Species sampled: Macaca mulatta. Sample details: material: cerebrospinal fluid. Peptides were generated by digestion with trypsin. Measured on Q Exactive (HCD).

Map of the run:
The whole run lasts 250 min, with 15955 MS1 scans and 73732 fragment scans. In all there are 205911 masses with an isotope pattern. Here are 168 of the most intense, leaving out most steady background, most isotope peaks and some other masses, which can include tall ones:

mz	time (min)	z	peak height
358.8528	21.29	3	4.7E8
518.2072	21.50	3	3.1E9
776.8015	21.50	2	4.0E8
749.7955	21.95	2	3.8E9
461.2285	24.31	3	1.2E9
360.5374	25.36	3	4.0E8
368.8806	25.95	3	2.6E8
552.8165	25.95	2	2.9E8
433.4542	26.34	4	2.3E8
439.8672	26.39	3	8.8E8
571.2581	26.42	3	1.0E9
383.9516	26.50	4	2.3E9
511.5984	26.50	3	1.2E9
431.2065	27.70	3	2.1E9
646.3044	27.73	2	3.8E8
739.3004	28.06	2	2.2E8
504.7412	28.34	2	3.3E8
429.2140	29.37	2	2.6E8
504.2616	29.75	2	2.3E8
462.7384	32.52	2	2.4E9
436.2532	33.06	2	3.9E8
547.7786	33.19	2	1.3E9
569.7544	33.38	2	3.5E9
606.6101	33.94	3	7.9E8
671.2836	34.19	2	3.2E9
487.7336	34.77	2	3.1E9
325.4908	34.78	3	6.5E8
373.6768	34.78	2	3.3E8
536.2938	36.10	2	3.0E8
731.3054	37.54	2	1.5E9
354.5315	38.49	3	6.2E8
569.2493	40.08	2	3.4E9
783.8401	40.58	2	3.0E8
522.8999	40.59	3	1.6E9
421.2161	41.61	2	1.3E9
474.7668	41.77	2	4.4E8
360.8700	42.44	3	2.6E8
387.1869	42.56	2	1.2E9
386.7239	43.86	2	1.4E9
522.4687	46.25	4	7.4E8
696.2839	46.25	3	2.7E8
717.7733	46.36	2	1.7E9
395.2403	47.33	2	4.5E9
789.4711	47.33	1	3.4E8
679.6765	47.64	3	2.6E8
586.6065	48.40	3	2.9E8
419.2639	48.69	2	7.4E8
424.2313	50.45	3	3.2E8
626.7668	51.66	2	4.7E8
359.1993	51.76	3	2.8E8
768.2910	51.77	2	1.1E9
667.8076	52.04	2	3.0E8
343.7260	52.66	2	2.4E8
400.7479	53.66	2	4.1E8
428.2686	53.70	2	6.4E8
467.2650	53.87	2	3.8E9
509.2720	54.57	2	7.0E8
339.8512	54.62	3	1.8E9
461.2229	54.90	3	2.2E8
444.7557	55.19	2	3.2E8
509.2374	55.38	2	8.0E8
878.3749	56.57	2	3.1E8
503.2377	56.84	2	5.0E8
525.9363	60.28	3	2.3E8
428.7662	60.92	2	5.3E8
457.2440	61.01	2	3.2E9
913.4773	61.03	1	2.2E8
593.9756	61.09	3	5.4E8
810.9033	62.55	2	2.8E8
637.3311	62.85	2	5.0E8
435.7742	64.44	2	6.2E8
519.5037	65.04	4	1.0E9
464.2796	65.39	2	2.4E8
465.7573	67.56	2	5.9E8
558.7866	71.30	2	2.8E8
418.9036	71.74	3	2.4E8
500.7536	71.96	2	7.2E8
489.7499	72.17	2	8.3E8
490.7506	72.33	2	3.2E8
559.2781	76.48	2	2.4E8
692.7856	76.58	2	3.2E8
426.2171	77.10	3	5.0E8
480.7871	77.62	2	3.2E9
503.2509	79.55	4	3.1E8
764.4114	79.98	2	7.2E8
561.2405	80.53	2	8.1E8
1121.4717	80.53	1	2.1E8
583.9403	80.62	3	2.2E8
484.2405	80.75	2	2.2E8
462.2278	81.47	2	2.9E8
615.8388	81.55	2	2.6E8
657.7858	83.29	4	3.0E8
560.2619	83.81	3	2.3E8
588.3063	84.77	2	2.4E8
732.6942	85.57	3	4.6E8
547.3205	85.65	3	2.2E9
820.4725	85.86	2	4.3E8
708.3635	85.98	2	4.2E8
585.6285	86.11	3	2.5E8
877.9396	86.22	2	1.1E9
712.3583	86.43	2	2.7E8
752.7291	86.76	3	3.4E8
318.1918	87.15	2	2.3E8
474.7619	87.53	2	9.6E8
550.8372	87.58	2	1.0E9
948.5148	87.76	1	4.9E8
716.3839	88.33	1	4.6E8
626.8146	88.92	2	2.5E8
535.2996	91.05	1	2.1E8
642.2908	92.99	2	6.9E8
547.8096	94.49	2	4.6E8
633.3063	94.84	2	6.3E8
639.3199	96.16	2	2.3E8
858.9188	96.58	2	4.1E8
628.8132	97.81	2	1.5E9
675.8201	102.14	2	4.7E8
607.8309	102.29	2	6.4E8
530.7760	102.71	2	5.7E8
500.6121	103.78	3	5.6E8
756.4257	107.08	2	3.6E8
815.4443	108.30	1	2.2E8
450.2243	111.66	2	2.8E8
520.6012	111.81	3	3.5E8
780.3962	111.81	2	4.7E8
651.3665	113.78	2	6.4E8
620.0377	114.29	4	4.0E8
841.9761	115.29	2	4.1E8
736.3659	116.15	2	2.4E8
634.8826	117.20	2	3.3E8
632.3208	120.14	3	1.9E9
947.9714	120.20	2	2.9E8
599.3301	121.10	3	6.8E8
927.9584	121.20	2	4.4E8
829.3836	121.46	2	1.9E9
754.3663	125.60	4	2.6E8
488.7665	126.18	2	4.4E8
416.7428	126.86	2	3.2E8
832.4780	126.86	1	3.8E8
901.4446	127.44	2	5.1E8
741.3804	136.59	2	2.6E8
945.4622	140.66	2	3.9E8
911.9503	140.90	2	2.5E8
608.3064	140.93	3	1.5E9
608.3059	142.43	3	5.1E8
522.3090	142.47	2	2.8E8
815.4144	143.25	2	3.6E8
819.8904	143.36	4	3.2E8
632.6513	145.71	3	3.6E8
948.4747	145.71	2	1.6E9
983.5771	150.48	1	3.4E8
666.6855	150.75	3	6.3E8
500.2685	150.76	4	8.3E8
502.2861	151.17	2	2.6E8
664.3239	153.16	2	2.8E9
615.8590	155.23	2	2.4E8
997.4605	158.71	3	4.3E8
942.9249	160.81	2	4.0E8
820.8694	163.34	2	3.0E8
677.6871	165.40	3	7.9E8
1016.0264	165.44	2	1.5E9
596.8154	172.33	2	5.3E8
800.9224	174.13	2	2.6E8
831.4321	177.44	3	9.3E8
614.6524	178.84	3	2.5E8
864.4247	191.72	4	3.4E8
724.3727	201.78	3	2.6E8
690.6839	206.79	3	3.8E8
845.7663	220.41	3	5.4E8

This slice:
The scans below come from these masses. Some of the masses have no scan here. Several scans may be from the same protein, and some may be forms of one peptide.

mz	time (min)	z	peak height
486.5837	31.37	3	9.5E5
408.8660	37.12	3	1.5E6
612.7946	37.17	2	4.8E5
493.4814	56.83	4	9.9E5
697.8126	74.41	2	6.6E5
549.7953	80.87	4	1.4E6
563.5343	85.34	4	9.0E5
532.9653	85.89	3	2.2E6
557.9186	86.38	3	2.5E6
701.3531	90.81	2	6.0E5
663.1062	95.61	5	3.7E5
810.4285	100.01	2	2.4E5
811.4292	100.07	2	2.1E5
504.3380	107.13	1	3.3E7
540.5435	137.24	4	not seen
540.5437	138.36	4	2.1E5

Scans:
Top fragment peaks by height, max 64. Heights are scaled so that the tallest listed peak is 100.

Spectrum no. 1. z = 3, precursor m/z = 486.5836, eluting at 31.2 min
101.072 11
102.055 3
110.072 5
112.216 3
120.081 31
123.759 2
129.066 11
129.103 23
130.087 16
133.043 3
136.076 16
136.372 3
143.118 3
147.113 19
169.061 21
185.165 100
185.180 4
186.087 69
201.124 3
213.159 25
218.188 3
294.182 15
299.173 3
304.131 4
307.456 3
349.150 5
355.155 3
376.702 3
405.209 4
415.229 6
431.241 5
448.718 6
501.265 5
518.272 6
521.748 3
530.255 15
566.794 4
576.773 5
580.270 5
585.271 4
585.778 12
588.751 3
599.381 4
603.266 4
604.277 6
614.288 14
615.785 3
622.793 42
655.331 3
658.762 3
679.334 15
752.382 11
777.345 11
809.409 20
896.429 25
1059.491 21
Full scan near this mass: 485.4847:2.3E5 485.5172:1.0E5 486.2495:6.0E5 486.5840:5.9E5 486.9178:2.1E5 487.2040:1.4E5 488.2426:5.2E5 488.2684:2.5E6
Peak identities: 147.113 (y1), 294.182 (y2), 431.241 (y3), 518.272 (y4), 655.331 (y5), 752.382 (y6), 376.702 (y6²⁺), 809.409 (y7), 405.209 (y7²⁺), 896.429 (y8), 448.718 (y8²⁺), 1059.491 (y9), 530.255 (y9²⁺), 622.793 (y11²⁺), 679.334 (y12²⁺), 213.159 (b2), 129.103 (y1-H2O), 130.087 (y1-NH3), 521.748 (y9-NH3²⁺), 585.271 (y10-H2O²⁺), 585.778 (y10-NH3²⁺), 614.288 (y11-NH3²⁺), 185.165 (a2), 186.087 (GQ internal), 299.173 (LGQ internal), 349.150 (GQY internal), 101.072 (immonium Q), 110.072 (immonium H), 120.081 (immonium F), 136.076 (immonium Y)
Candidate: VLGQYSGPHSHFK selected as M+1
Conf.: high, 99%
Protein: Seizure protein 6 homolog isoform 1 (SEZ6, F7F6J3)

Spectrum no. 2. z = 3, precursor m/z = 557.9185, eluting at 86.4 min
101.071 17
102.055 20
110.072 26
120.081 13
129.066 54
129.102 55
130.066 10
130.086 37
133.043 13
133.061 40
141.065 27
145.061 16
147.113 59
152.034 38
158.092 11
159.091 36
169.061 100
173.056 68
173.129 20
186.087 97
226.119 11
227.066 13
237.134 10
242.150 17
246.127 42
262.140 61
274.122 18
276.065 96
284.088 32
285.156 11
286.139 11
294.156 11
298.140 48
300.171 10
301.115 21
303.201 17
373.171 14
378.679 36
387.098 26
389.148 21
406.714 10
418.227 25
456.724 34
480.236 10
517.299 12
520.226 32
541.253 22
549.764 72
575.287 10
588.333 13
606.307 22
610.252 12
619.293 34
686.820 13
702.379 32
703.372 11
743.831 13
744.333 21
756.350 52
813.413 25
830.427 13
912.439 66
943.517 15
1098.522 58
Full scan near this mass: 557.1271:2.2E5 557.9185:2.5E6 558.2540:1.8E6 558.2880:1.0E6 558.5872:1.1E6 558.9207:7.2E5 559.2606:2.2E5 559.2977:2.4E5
Peak identities: 147.113 (y1), 262.140 (y2), 520.226 (y4), 619.293 (y5), 756.350 (y6), 378.679 (y6²⁺), 912.439 (y8), 456.724 (y8²⁺), 1098.522 (y9), 549.764 (y9²⁺), 606.307 (y10²⁺), 743.831 (y12²⁺), 186.087 (b2), 301.115 (b3), 129.102 (y1-H2O), 130.086 (y1-NH3), 373.171 (y3-H2O), 541.253 (y9-NH3²⁺), 169.061 (b2-NH3), 284.088 (b3-NH3), 158.092 (a2), 237.134 (VH internal), 246.127 (C[+57.0215]I-CO internal), 274.122 (C[+57.0215]I internal), 276.065 (DC[+57.0215] internal), 294.156 (GVH internal), 300.171 (IW internal), 389.148 (DC[+57.0215]I internal), 480.236 (WGVH internal), 101.071 (immonium Q), 102.055 (immonium E), 110.072 (immonium H), 133.043 (immonium C(cam)), 159.091 (immonium W), 744.333 (y12²⁺ 13C)
Candidate: GQDC[+57.0215]IWGVHVEEDK
Conf.: high, 99%
Protein: Seizure protein 6 homolog isoform 1 (SEZ6, F7F6J3)

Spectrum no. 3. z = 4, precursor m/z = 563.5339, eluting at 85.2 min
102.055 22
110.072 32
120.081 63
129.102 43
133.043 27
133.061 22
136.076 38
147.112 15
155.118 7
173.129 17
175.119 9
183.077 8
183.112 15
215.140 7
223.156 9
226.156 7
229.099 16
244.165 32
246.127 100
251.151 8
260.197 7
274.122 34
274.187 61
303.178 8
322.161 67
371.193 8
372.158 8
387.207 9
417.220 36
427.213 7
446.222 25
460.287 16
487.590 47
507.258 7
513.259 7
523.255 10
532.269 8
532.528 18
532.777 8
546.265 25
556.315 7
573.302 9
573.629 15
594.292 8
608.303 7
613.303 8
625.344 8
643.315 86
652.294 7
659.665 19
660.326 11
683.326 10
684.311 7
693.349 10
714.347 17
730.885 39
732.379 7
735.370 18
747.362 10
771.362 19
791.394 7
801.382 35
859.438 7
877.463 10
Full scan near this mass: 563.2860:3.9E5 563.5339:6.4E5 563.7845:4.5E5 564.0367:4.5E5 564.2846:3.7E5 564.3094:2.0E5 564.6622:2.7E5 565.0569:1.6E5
Peak identities: 175.119 (y1), 303.178 (y3), 417.220 (y4), 546.265 (y5), 643.315 (y6), 322.161 (y6²⁺), 714.347 (y7), 801.382 (y8), 683.326 (y13²⁺), 747.362 (y14²⁺), 659.665 (y18³⁺), 274.122 (b2), 387.207 (b3), 427.213 (b10³⁺), 446.222 (b11³⁺), 859.438 (y16-NH3²⁺), 660.326 (b11-NH3²⁺), 133.043 (a1), 246.127 (a2), 226.156 (KP internal), 371.193 (LEQ internal), 102.055 (immonium E), 110.072 (immonium H)
Candidate: C[+57.0215]LLEQLKPC[+57.0215]HGLSAPENGAR selected as M+1
Conf.: high, 99%
Protein: Seizure protein 6 homolog isoform 1 (SEZ6, F7F6J3)

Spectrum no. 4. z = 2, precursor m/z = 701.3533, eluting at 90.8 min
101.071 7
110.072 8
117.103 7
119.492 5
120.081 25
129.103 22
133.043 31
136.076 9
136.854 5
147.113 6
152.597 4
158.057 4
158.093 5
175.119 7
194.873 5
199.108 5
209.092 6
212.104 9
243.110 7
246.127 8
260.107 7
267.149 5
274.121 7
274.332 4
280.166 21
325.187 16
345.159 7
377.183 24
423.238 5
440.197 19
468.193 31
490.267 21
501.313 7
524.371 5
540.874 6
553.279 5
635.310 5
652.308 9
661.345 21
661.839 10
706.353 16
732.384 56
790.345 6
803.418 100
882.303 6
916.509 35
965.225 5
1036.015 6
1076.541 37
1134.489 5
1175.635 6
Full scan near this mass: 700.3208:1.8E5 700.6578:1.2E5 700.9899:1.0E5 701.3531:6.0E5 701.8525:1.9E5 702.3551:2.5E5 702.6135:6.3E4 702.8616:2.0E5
Peak identities: 175.119 (y1), 501.313 (y5), 661.345 (y6), 732.384 (y7), 803.418 (y8), 916.509 (y9), 1076.541 (y10), 158.093 (y1-NH3), 209.092 (b2-H2O), 468.193 (b4-H2O), 652.308 (b6-H2O), 199.108 (a2), 246.127 (C[+57.0215]I-CO internal), 260.107 (VC[+57.0215] internal), 274.121 (C[+57.0215]I internal), 345.159 (C[+57.0215]IA internal), 133.043 (immonium C(cam))
Candidate: EPVC[+57.0215]IAAC[+57.0215]GGVIR
Conf.: high, 99%
Protein: Seizure protein 6 homolog isoform 1 (SEZ6, F7F6J3)

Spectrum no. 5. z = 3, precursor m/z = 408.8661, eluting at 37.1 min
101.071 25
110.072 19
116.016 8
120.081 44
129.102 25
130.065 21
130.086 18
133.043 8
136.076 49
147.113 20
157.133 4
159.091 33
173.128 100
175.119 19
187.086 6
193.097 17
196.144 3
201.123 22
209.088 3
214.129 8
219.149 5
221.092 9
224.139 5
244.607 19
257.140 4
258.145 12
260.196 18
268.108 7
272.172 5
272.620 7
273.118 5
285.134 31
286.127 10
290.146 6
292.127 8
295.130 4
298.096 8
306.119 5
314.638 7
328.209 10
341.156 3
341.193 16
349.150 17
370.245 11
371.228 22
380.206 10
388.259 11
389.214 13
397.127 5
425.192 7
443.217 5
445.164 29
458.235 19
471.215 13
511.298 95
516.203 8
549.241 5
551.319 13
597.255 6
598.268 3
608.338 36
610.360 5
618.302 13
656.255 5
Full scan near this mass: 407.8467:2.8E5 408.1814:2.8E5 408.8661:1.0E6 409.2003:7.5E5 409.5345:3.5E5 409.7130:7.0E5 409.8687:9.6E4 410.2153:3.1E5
Peak identities: 147.113 (y1), 260.196 (y2), 388.259 (y3), 551.319 (y4), 608.338 (y5), 285.134 (b2), 445.164 (b3), 516.203 (b4), 129.102 (y1-H2O), 130.086 (y1-NH3), 370.245 (y3-H2O), 371.228 (y3-NH3), 656.255 (b6-H2O), 257.140 (a2), 349.150 (GYQ internal), 101.071 (immonium Q), 110.072 (immonium H), 120.081 (immonium F), 133.043 (immonium C(cam)), 136.076 (immonium Y)
Candidate: FHC[+57.0215]ATGYQLK
Conf.: high, 99%
Protein: Seizure protein 6 homolog isoform 1 (SEZ6, F7F6J3)

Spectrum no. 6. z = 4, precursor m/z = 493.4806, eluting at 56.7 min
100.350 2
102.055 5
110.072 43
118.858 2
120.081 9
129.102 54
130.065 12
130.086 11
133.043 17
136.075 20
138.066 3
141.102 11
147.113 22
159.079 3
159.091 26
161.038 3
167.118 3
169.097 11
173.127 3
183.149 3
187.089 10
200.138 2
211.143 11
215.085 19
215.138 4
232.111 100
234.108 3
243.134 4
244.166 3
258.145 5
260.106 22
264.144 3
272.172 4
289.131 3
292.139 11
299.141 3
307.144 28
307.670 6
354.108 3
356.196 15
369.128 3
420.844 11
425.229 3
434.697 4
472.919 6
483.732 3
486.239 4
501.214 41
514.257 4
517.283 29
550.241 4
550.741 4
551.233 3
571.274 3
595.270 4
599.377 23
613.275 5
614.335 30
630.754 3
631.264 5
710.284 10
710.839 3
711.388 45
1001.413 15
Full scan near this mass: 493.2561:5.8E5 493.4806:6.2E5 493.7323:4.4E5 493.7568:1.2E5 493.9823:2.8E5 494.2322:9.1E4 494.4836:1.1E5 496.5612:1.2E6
Peak identities: 147.113 (y1), 307.144 (y2), 517.283 (y4), 614.335 (y5), 307.670 (y5²⁺), 711.388 (y6), 356.196 (y6²⁺), 710.839 (y12²⁺), 571.274 (y15³⁺), 260.106 (b2), 551.233 (b5), 630.754 (b11²⁺), 420.844 (b11³⁺), 129.102 (y1-H2O), 130.086 (y1-NH3), 289.131 (y2-H2O), 133.043 (a1), 232.111 (a2), 183.149 (PI-CO internal), 211.143 (PI internal), 292.139 (PGH internal), 110.072 (immonium H), 159.091 (immonium W)
Candidate: C[+57.0215]VPGHPSHWSDPPPIC[+57.0215]K
Conf.: fairly high, 90%
Protein: Seizure protein 6 homolog isoform 1 (SEZ6, F7F6J3)

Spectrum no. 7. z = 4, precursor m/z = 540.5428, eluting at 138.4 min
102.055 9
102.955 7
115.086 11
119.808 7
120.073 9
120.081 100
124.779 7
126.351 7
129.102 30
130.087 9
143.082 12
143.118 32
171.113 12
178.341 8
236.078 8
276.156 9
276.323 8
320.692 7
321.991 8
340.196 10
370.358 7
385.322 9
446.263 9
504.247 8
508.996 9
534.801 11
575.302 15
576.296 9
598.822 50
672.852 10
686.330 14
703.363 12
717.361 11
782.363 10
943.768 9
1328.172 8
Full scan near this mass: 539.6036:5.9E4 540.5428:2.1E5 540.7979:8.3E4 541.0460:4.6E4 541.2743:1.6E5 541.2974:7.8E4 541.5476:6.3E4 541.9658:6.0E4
Peak identities: 276.156 (y2), 446.263 (y4), 575.302 (y5), 703.363 (y6), 598.822 (b10²⁺), 129.102 (y1-H2O), 130.087 (y1-NH3), 686.330 (y6-NH3), 143.118 (GL-CO internal), 171.113 (GL internal), 102.055 (immonium E), 120.081 (immonium F)
Candidate: LLNHHPLLEEFLQEGLEK
Conf.: fairly high, 90%
Protein: Seizure protein 6 homolog isoform 1 (SEZ6, F7F6J3)

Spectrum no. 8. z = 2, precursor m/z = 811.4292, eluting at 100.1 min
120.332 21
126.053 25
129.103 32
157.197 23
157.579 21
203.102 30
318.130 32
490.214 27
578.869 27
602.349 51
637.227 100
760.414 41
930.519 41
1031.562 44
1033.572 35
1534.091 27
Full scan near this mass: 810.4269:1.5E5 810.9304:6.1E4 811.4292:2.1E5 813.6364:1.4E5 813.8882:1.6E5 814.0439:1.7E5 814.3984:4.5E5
Peak identities: 602.349 (y6), 760.414 (y8), 930.519 (y10), 1031.562 (y11), 203.102 (b2), 318.130 (b3), 490.214 (b5), 129.103 (y1-H2O)
Candidate: TTDTAVTGLASPLSTGK selected as M+2
Conf.: fairly high, 90%
Protein: Collagen alpha-1(XV) chain (COL15A1, F6PPA4)

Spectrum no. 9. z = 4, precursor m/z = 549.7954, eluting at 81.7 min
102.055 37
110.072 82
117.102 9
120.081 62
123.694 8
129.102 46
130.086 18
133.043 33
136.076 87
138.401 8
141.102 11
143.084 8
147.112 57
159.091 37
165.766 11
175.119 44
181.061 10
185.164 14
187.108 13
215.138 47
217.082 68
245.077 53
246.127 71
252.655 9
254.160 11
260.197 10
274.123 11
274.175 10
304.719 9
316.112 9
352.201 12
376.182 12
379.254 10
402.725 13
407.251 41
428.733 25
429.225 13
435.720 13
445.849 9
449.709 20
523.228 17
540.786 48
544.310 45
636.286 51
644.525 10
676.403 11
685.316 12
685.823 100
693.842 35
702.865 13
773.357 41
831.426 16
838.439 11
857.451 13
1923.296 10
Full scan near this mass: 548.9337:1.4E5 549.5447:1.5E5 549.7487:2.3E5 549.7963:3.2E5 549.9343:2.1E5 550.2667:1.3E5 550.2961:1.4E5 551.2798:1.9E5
Peak identities: 147.112 (y1), 260.197 (y2), 676.403 (y6), 407.251 (b3), 252.655 (b4²⁺), 352.201 (b7²⁺), 402.725 (b8²⁺), 129.102 (y1-H2O), 130.086 (y1-NH3), 379.254 (a3), 110.072 (immonium H), 120.081 (immonium F), 133.043 (immonium C(cam)), 136.076 (immonium Y)
Candidate: RLHPAGATIHFSC[+57.0215]APGYVLK selected as M+1
Conf.: fairly high, 90%
Protein: Seizure protein 6 homolog isoform 1 (SEZ6, F7F6J3)

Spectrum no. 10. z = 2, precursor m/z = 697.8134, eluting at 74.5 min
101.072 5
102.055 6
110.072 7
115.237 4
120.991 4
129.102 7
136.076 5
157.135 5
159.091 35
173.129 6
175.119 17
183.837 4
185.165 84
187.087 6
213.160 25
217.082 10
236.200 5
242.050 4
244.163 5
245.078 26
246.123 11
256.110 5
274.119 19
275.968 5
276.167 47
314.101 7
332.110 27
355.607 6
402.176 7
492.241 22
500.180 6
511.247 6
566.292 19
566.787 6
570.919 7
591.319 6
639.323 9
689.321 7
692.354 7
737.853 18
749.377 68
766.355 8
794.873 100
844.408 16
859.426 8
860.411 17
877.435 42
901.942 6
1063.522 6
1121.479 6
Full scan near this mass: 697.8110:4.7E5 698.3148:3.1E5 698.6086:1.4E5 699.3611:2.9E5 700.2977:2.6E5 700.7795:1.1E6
Peak identities: 175.119 (y1), 276.167 (y2), 492.241 (y4), 591.319 (y5), 692.354 (y6), 749.377 (y7), 877.435 (y8), 1063.522 (y9), 245.078 (b2), 332.110 (b3), 859.426 (y8-H2O), 860.411 (y8-NH3), 314.101 (b3-H2O), 500.180 (b4-H2O), 217.082 (a2), 246.123 (SW-CO internal), 256.110 (SW-H2O internal), 274.119 (SW internal), 402.176 (SWQ internal), 101.072 (immonium Q), 102.055 (immonium E), 159.091 (immonium W)
Candidate: DESWQGTVTDTR
Conf.: high, 99%
Protein: Calsyntenin-3 (CLSTN3, F7DNG4)

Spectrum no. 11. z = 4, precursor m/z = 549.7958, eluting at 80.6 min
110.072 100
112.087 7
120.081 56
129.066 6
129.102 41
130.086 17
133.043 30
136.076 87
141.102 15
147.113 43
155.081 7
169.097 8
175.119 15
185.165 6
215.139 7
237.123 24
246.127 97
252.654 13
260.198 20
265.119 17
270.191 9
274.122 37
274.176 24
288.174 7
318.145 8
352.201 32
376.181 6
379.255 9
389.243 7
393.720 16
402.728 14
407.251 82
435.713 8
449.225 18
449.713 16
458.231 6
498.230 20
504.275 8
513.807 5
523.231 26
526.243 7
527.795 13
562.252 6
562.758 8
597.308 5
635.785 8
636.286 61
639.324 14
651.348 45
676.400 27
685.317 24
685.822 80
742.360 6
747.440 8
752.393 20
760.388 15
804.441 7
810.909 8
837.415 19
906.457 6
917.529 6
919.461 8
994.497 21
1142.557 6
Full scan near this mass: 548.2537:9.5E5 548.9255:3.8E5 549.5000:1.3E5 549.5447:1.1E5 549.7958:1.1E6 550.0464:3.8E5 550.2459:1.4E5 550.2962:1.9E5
Peak identities: 147.113 (y1), 260.198 (y2), 676.400 (y6), 747.440 (y7), 994.497 (y9), 810.909 (y15²⁺), 270.191 (b2), 407.251 (b3), 252.654 (b4²⁺), 288.174 (b5²⁺), 352.201 (b7²⁺), 804.441 (b8), 402.728 (b8²⁺), 917.529 (b9), 527.795 (b10²⁺), 760.388 (b14²⁺), 837.415 (b16²⁺), 129.102 (y1-H2O), 130.086 (y1-NH3), 389.243 (b3-H2O), 393.720 (b8-H2O²⁺), 379.255 (a3), 129.066 (AG internal), 141.102 (PA-CO internal), 155.081 (PG internal), 169.097 (PA internal), 215.139 (TI internal), 318.145 (PGY internal), 110.072 (immonium H), 112.087 (immonium R-NH3), 120.081 (immonium F), 133.043 (immonium C(cam)), 136.076 (immonium Y)
Candidate: RLHPAGATIHFSC[+57.0215]APGYVLK selected as M+1
Conf.: high, 99%
Protein: Seizure protein 6 homolog isoform 1 (SEZ6, F7F6J3)

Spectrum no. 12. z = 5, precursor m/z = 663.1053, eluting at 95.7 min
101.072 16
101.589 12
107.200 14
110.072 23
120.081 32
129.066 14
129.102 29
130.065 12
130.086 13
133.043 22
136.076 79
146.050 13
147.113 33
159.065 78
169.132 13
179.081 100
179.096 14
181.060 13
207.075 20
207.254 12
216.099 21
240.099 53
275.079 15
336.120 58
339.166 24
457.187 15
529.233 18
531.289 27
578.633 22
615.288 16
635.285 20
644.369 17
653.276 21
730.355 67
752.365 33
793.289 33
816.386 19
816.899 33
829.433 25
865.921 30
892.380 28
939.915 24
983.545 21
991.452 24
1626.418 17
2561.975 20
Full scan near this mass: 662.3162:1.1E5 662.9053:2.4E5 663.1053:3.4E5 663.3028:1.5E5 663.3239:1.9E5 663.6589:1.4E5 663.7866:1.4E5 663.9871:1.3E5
Peak identities: 529.233 (y4), 615.288 (y10²⁺), 939.915 (y16²⁺), 730.355 (b6), 829.433 (b7), 101.072 (immonium Q), 110.072 (immonium H), 120.081 (immonium F), 133.043 (immonium C(cam)), 136.076 (immonium Y)
Candidate: KEEETIVC[+57.0215]NTVQNEDGFSHYSLTVHGC[+57.0215]R selected as M+2
Conf.: low, 60%
Protein: Calsyntenin-3 (CLSTN3, F7DNG4), if the peptide is right

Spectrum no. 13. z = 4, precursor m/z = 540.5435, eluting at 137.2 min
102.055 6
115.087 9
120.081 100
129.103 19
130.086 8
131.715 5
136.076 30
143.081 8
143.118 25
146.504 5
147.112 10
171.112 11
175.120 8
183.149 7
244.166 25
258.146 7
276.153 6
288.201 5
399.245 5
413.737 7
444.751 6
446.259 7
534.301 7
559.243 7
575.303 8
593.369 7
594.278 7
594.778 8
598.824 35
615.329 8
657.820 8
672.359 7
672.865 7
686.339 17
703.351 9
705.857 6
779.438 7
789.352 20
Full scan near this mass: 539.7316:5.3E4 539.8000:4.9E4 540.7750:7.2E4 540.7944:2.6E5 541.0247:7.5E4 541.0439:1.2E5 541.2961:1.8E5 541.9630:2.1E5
The same precursor as scan 7. The peaks in common include scan 7's b10²⁺, y2, y4, y5 and y6.
Peak identities: 147.112 (y1), 276.153 (y2), 446.259 (y4), 575.303 (y5), 703.351 (y6), 615.329 (b5), 534.301 (b9²⁺), 598.824 (b10²⁺), 672.359 (b11²⁺), 129.103 (y1-H2O), 130.086 (y1-NH3), 258.146 (y2-H2O), 686.339 (y6-NH3), 143.118 (GL-CO internal), 171.112 (GL internal), 102.055 (immonium E), 120.081 (immonium F), 672.865 (b11²⁺ 13C)
Candidate: LLNHHPLLEEFLQEGLEK
Conf.: high, 99%
Protein: Seizure protein 6 homolog isoform 1 (SEZ6, F7F6J3)

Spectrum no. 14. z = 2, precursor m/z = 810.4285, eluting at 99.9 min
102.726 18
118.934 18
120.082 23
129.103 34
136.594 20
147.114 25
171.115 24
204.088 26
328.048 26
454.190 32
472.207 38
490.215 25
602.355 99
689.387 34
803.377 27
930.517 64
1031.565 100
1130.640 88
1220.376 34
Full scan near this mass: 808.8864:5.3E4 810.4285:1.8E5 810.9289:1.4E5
Peak identities: 147.114 (y1), 602.355 (y6), 689.387 (y7), 930.517 (y10), 1031.565 (y11), 1130.640 (y12), 490.215 (b5), 129.103 (y1-H2O), 472.207 (b5-H2O), 171.115 (AV internal)
Candidate: TTDTAVTGLASPLSTGK
Conf.: fairly high, 90%
Protein: Collagen alpha-1(XV) chain (COL15A1, F6PPA4)

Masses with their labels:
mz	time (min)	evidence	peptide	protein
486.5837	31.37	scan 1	VLGQYSGPHSHFK selected as M+1	SEZ6
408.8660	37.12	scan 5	FHC[+57.0215]ATGYQLK	SEZ6
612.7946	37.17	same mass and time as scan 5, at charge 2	FHC[+57.0215]ATGYQLK	SEZ6
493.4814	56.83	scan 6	C[+57.0215]VPGHPSHWSDPPPIC[+57.0215]K	SEZ6
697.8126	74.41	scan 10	DESWQGTVTDTR	CLSTN3
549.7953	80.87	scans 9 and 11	RLHPAGATIHFSC[+57.0215]APGYVLK selected as M+1	SEZ6
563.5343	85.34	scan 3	C[+57.0215]LLEQLKPC[+57.0215]HGLSAPENGAR selected as M+1	SEZ6
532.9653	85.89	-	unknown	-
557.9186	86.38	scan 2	GQDC[+57.0215]IWGVHVEEDK	SEZ6
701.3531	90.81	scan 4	EPVC[+57.0215]IAAC[+57.0215]GGVIR	SEZ6
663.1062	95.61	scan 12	KEEETIVC[+57.0215]NTVQNEDGFSHYSLTVHGC[+57.0215]R selected as M+2 (uncertain)	CLSTN3, if the peptide is right
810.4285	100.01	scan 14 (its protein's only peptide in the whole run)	TTDTAVTGLASPLSTGK	COL15A1 (rests on one peptide)
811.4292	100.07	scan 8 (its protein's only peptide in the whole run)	TTDTAVTGLASPLSTGK selected as M+2	COL15A1 (rests on one peptide)
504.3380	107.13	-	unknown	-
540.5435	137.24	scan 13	LLNHHPLLEEFLQEGLEK	SEZ6
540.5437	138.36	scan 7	LLNHHPLLEEFLQEGLEK	SEZ6

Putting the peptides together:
- Scans 1, 2, 3, 4, 5, 6, 7, 9, 11 and 13: 8 peptides of Seizure protein 6 homolog isoform 1 (SEZ6, F7F6J3). These scans cover residues 66-83, 383-392, 411-423, 618-631, 660-672, 832-851, 856-875 and 882-898 of its 996 residues.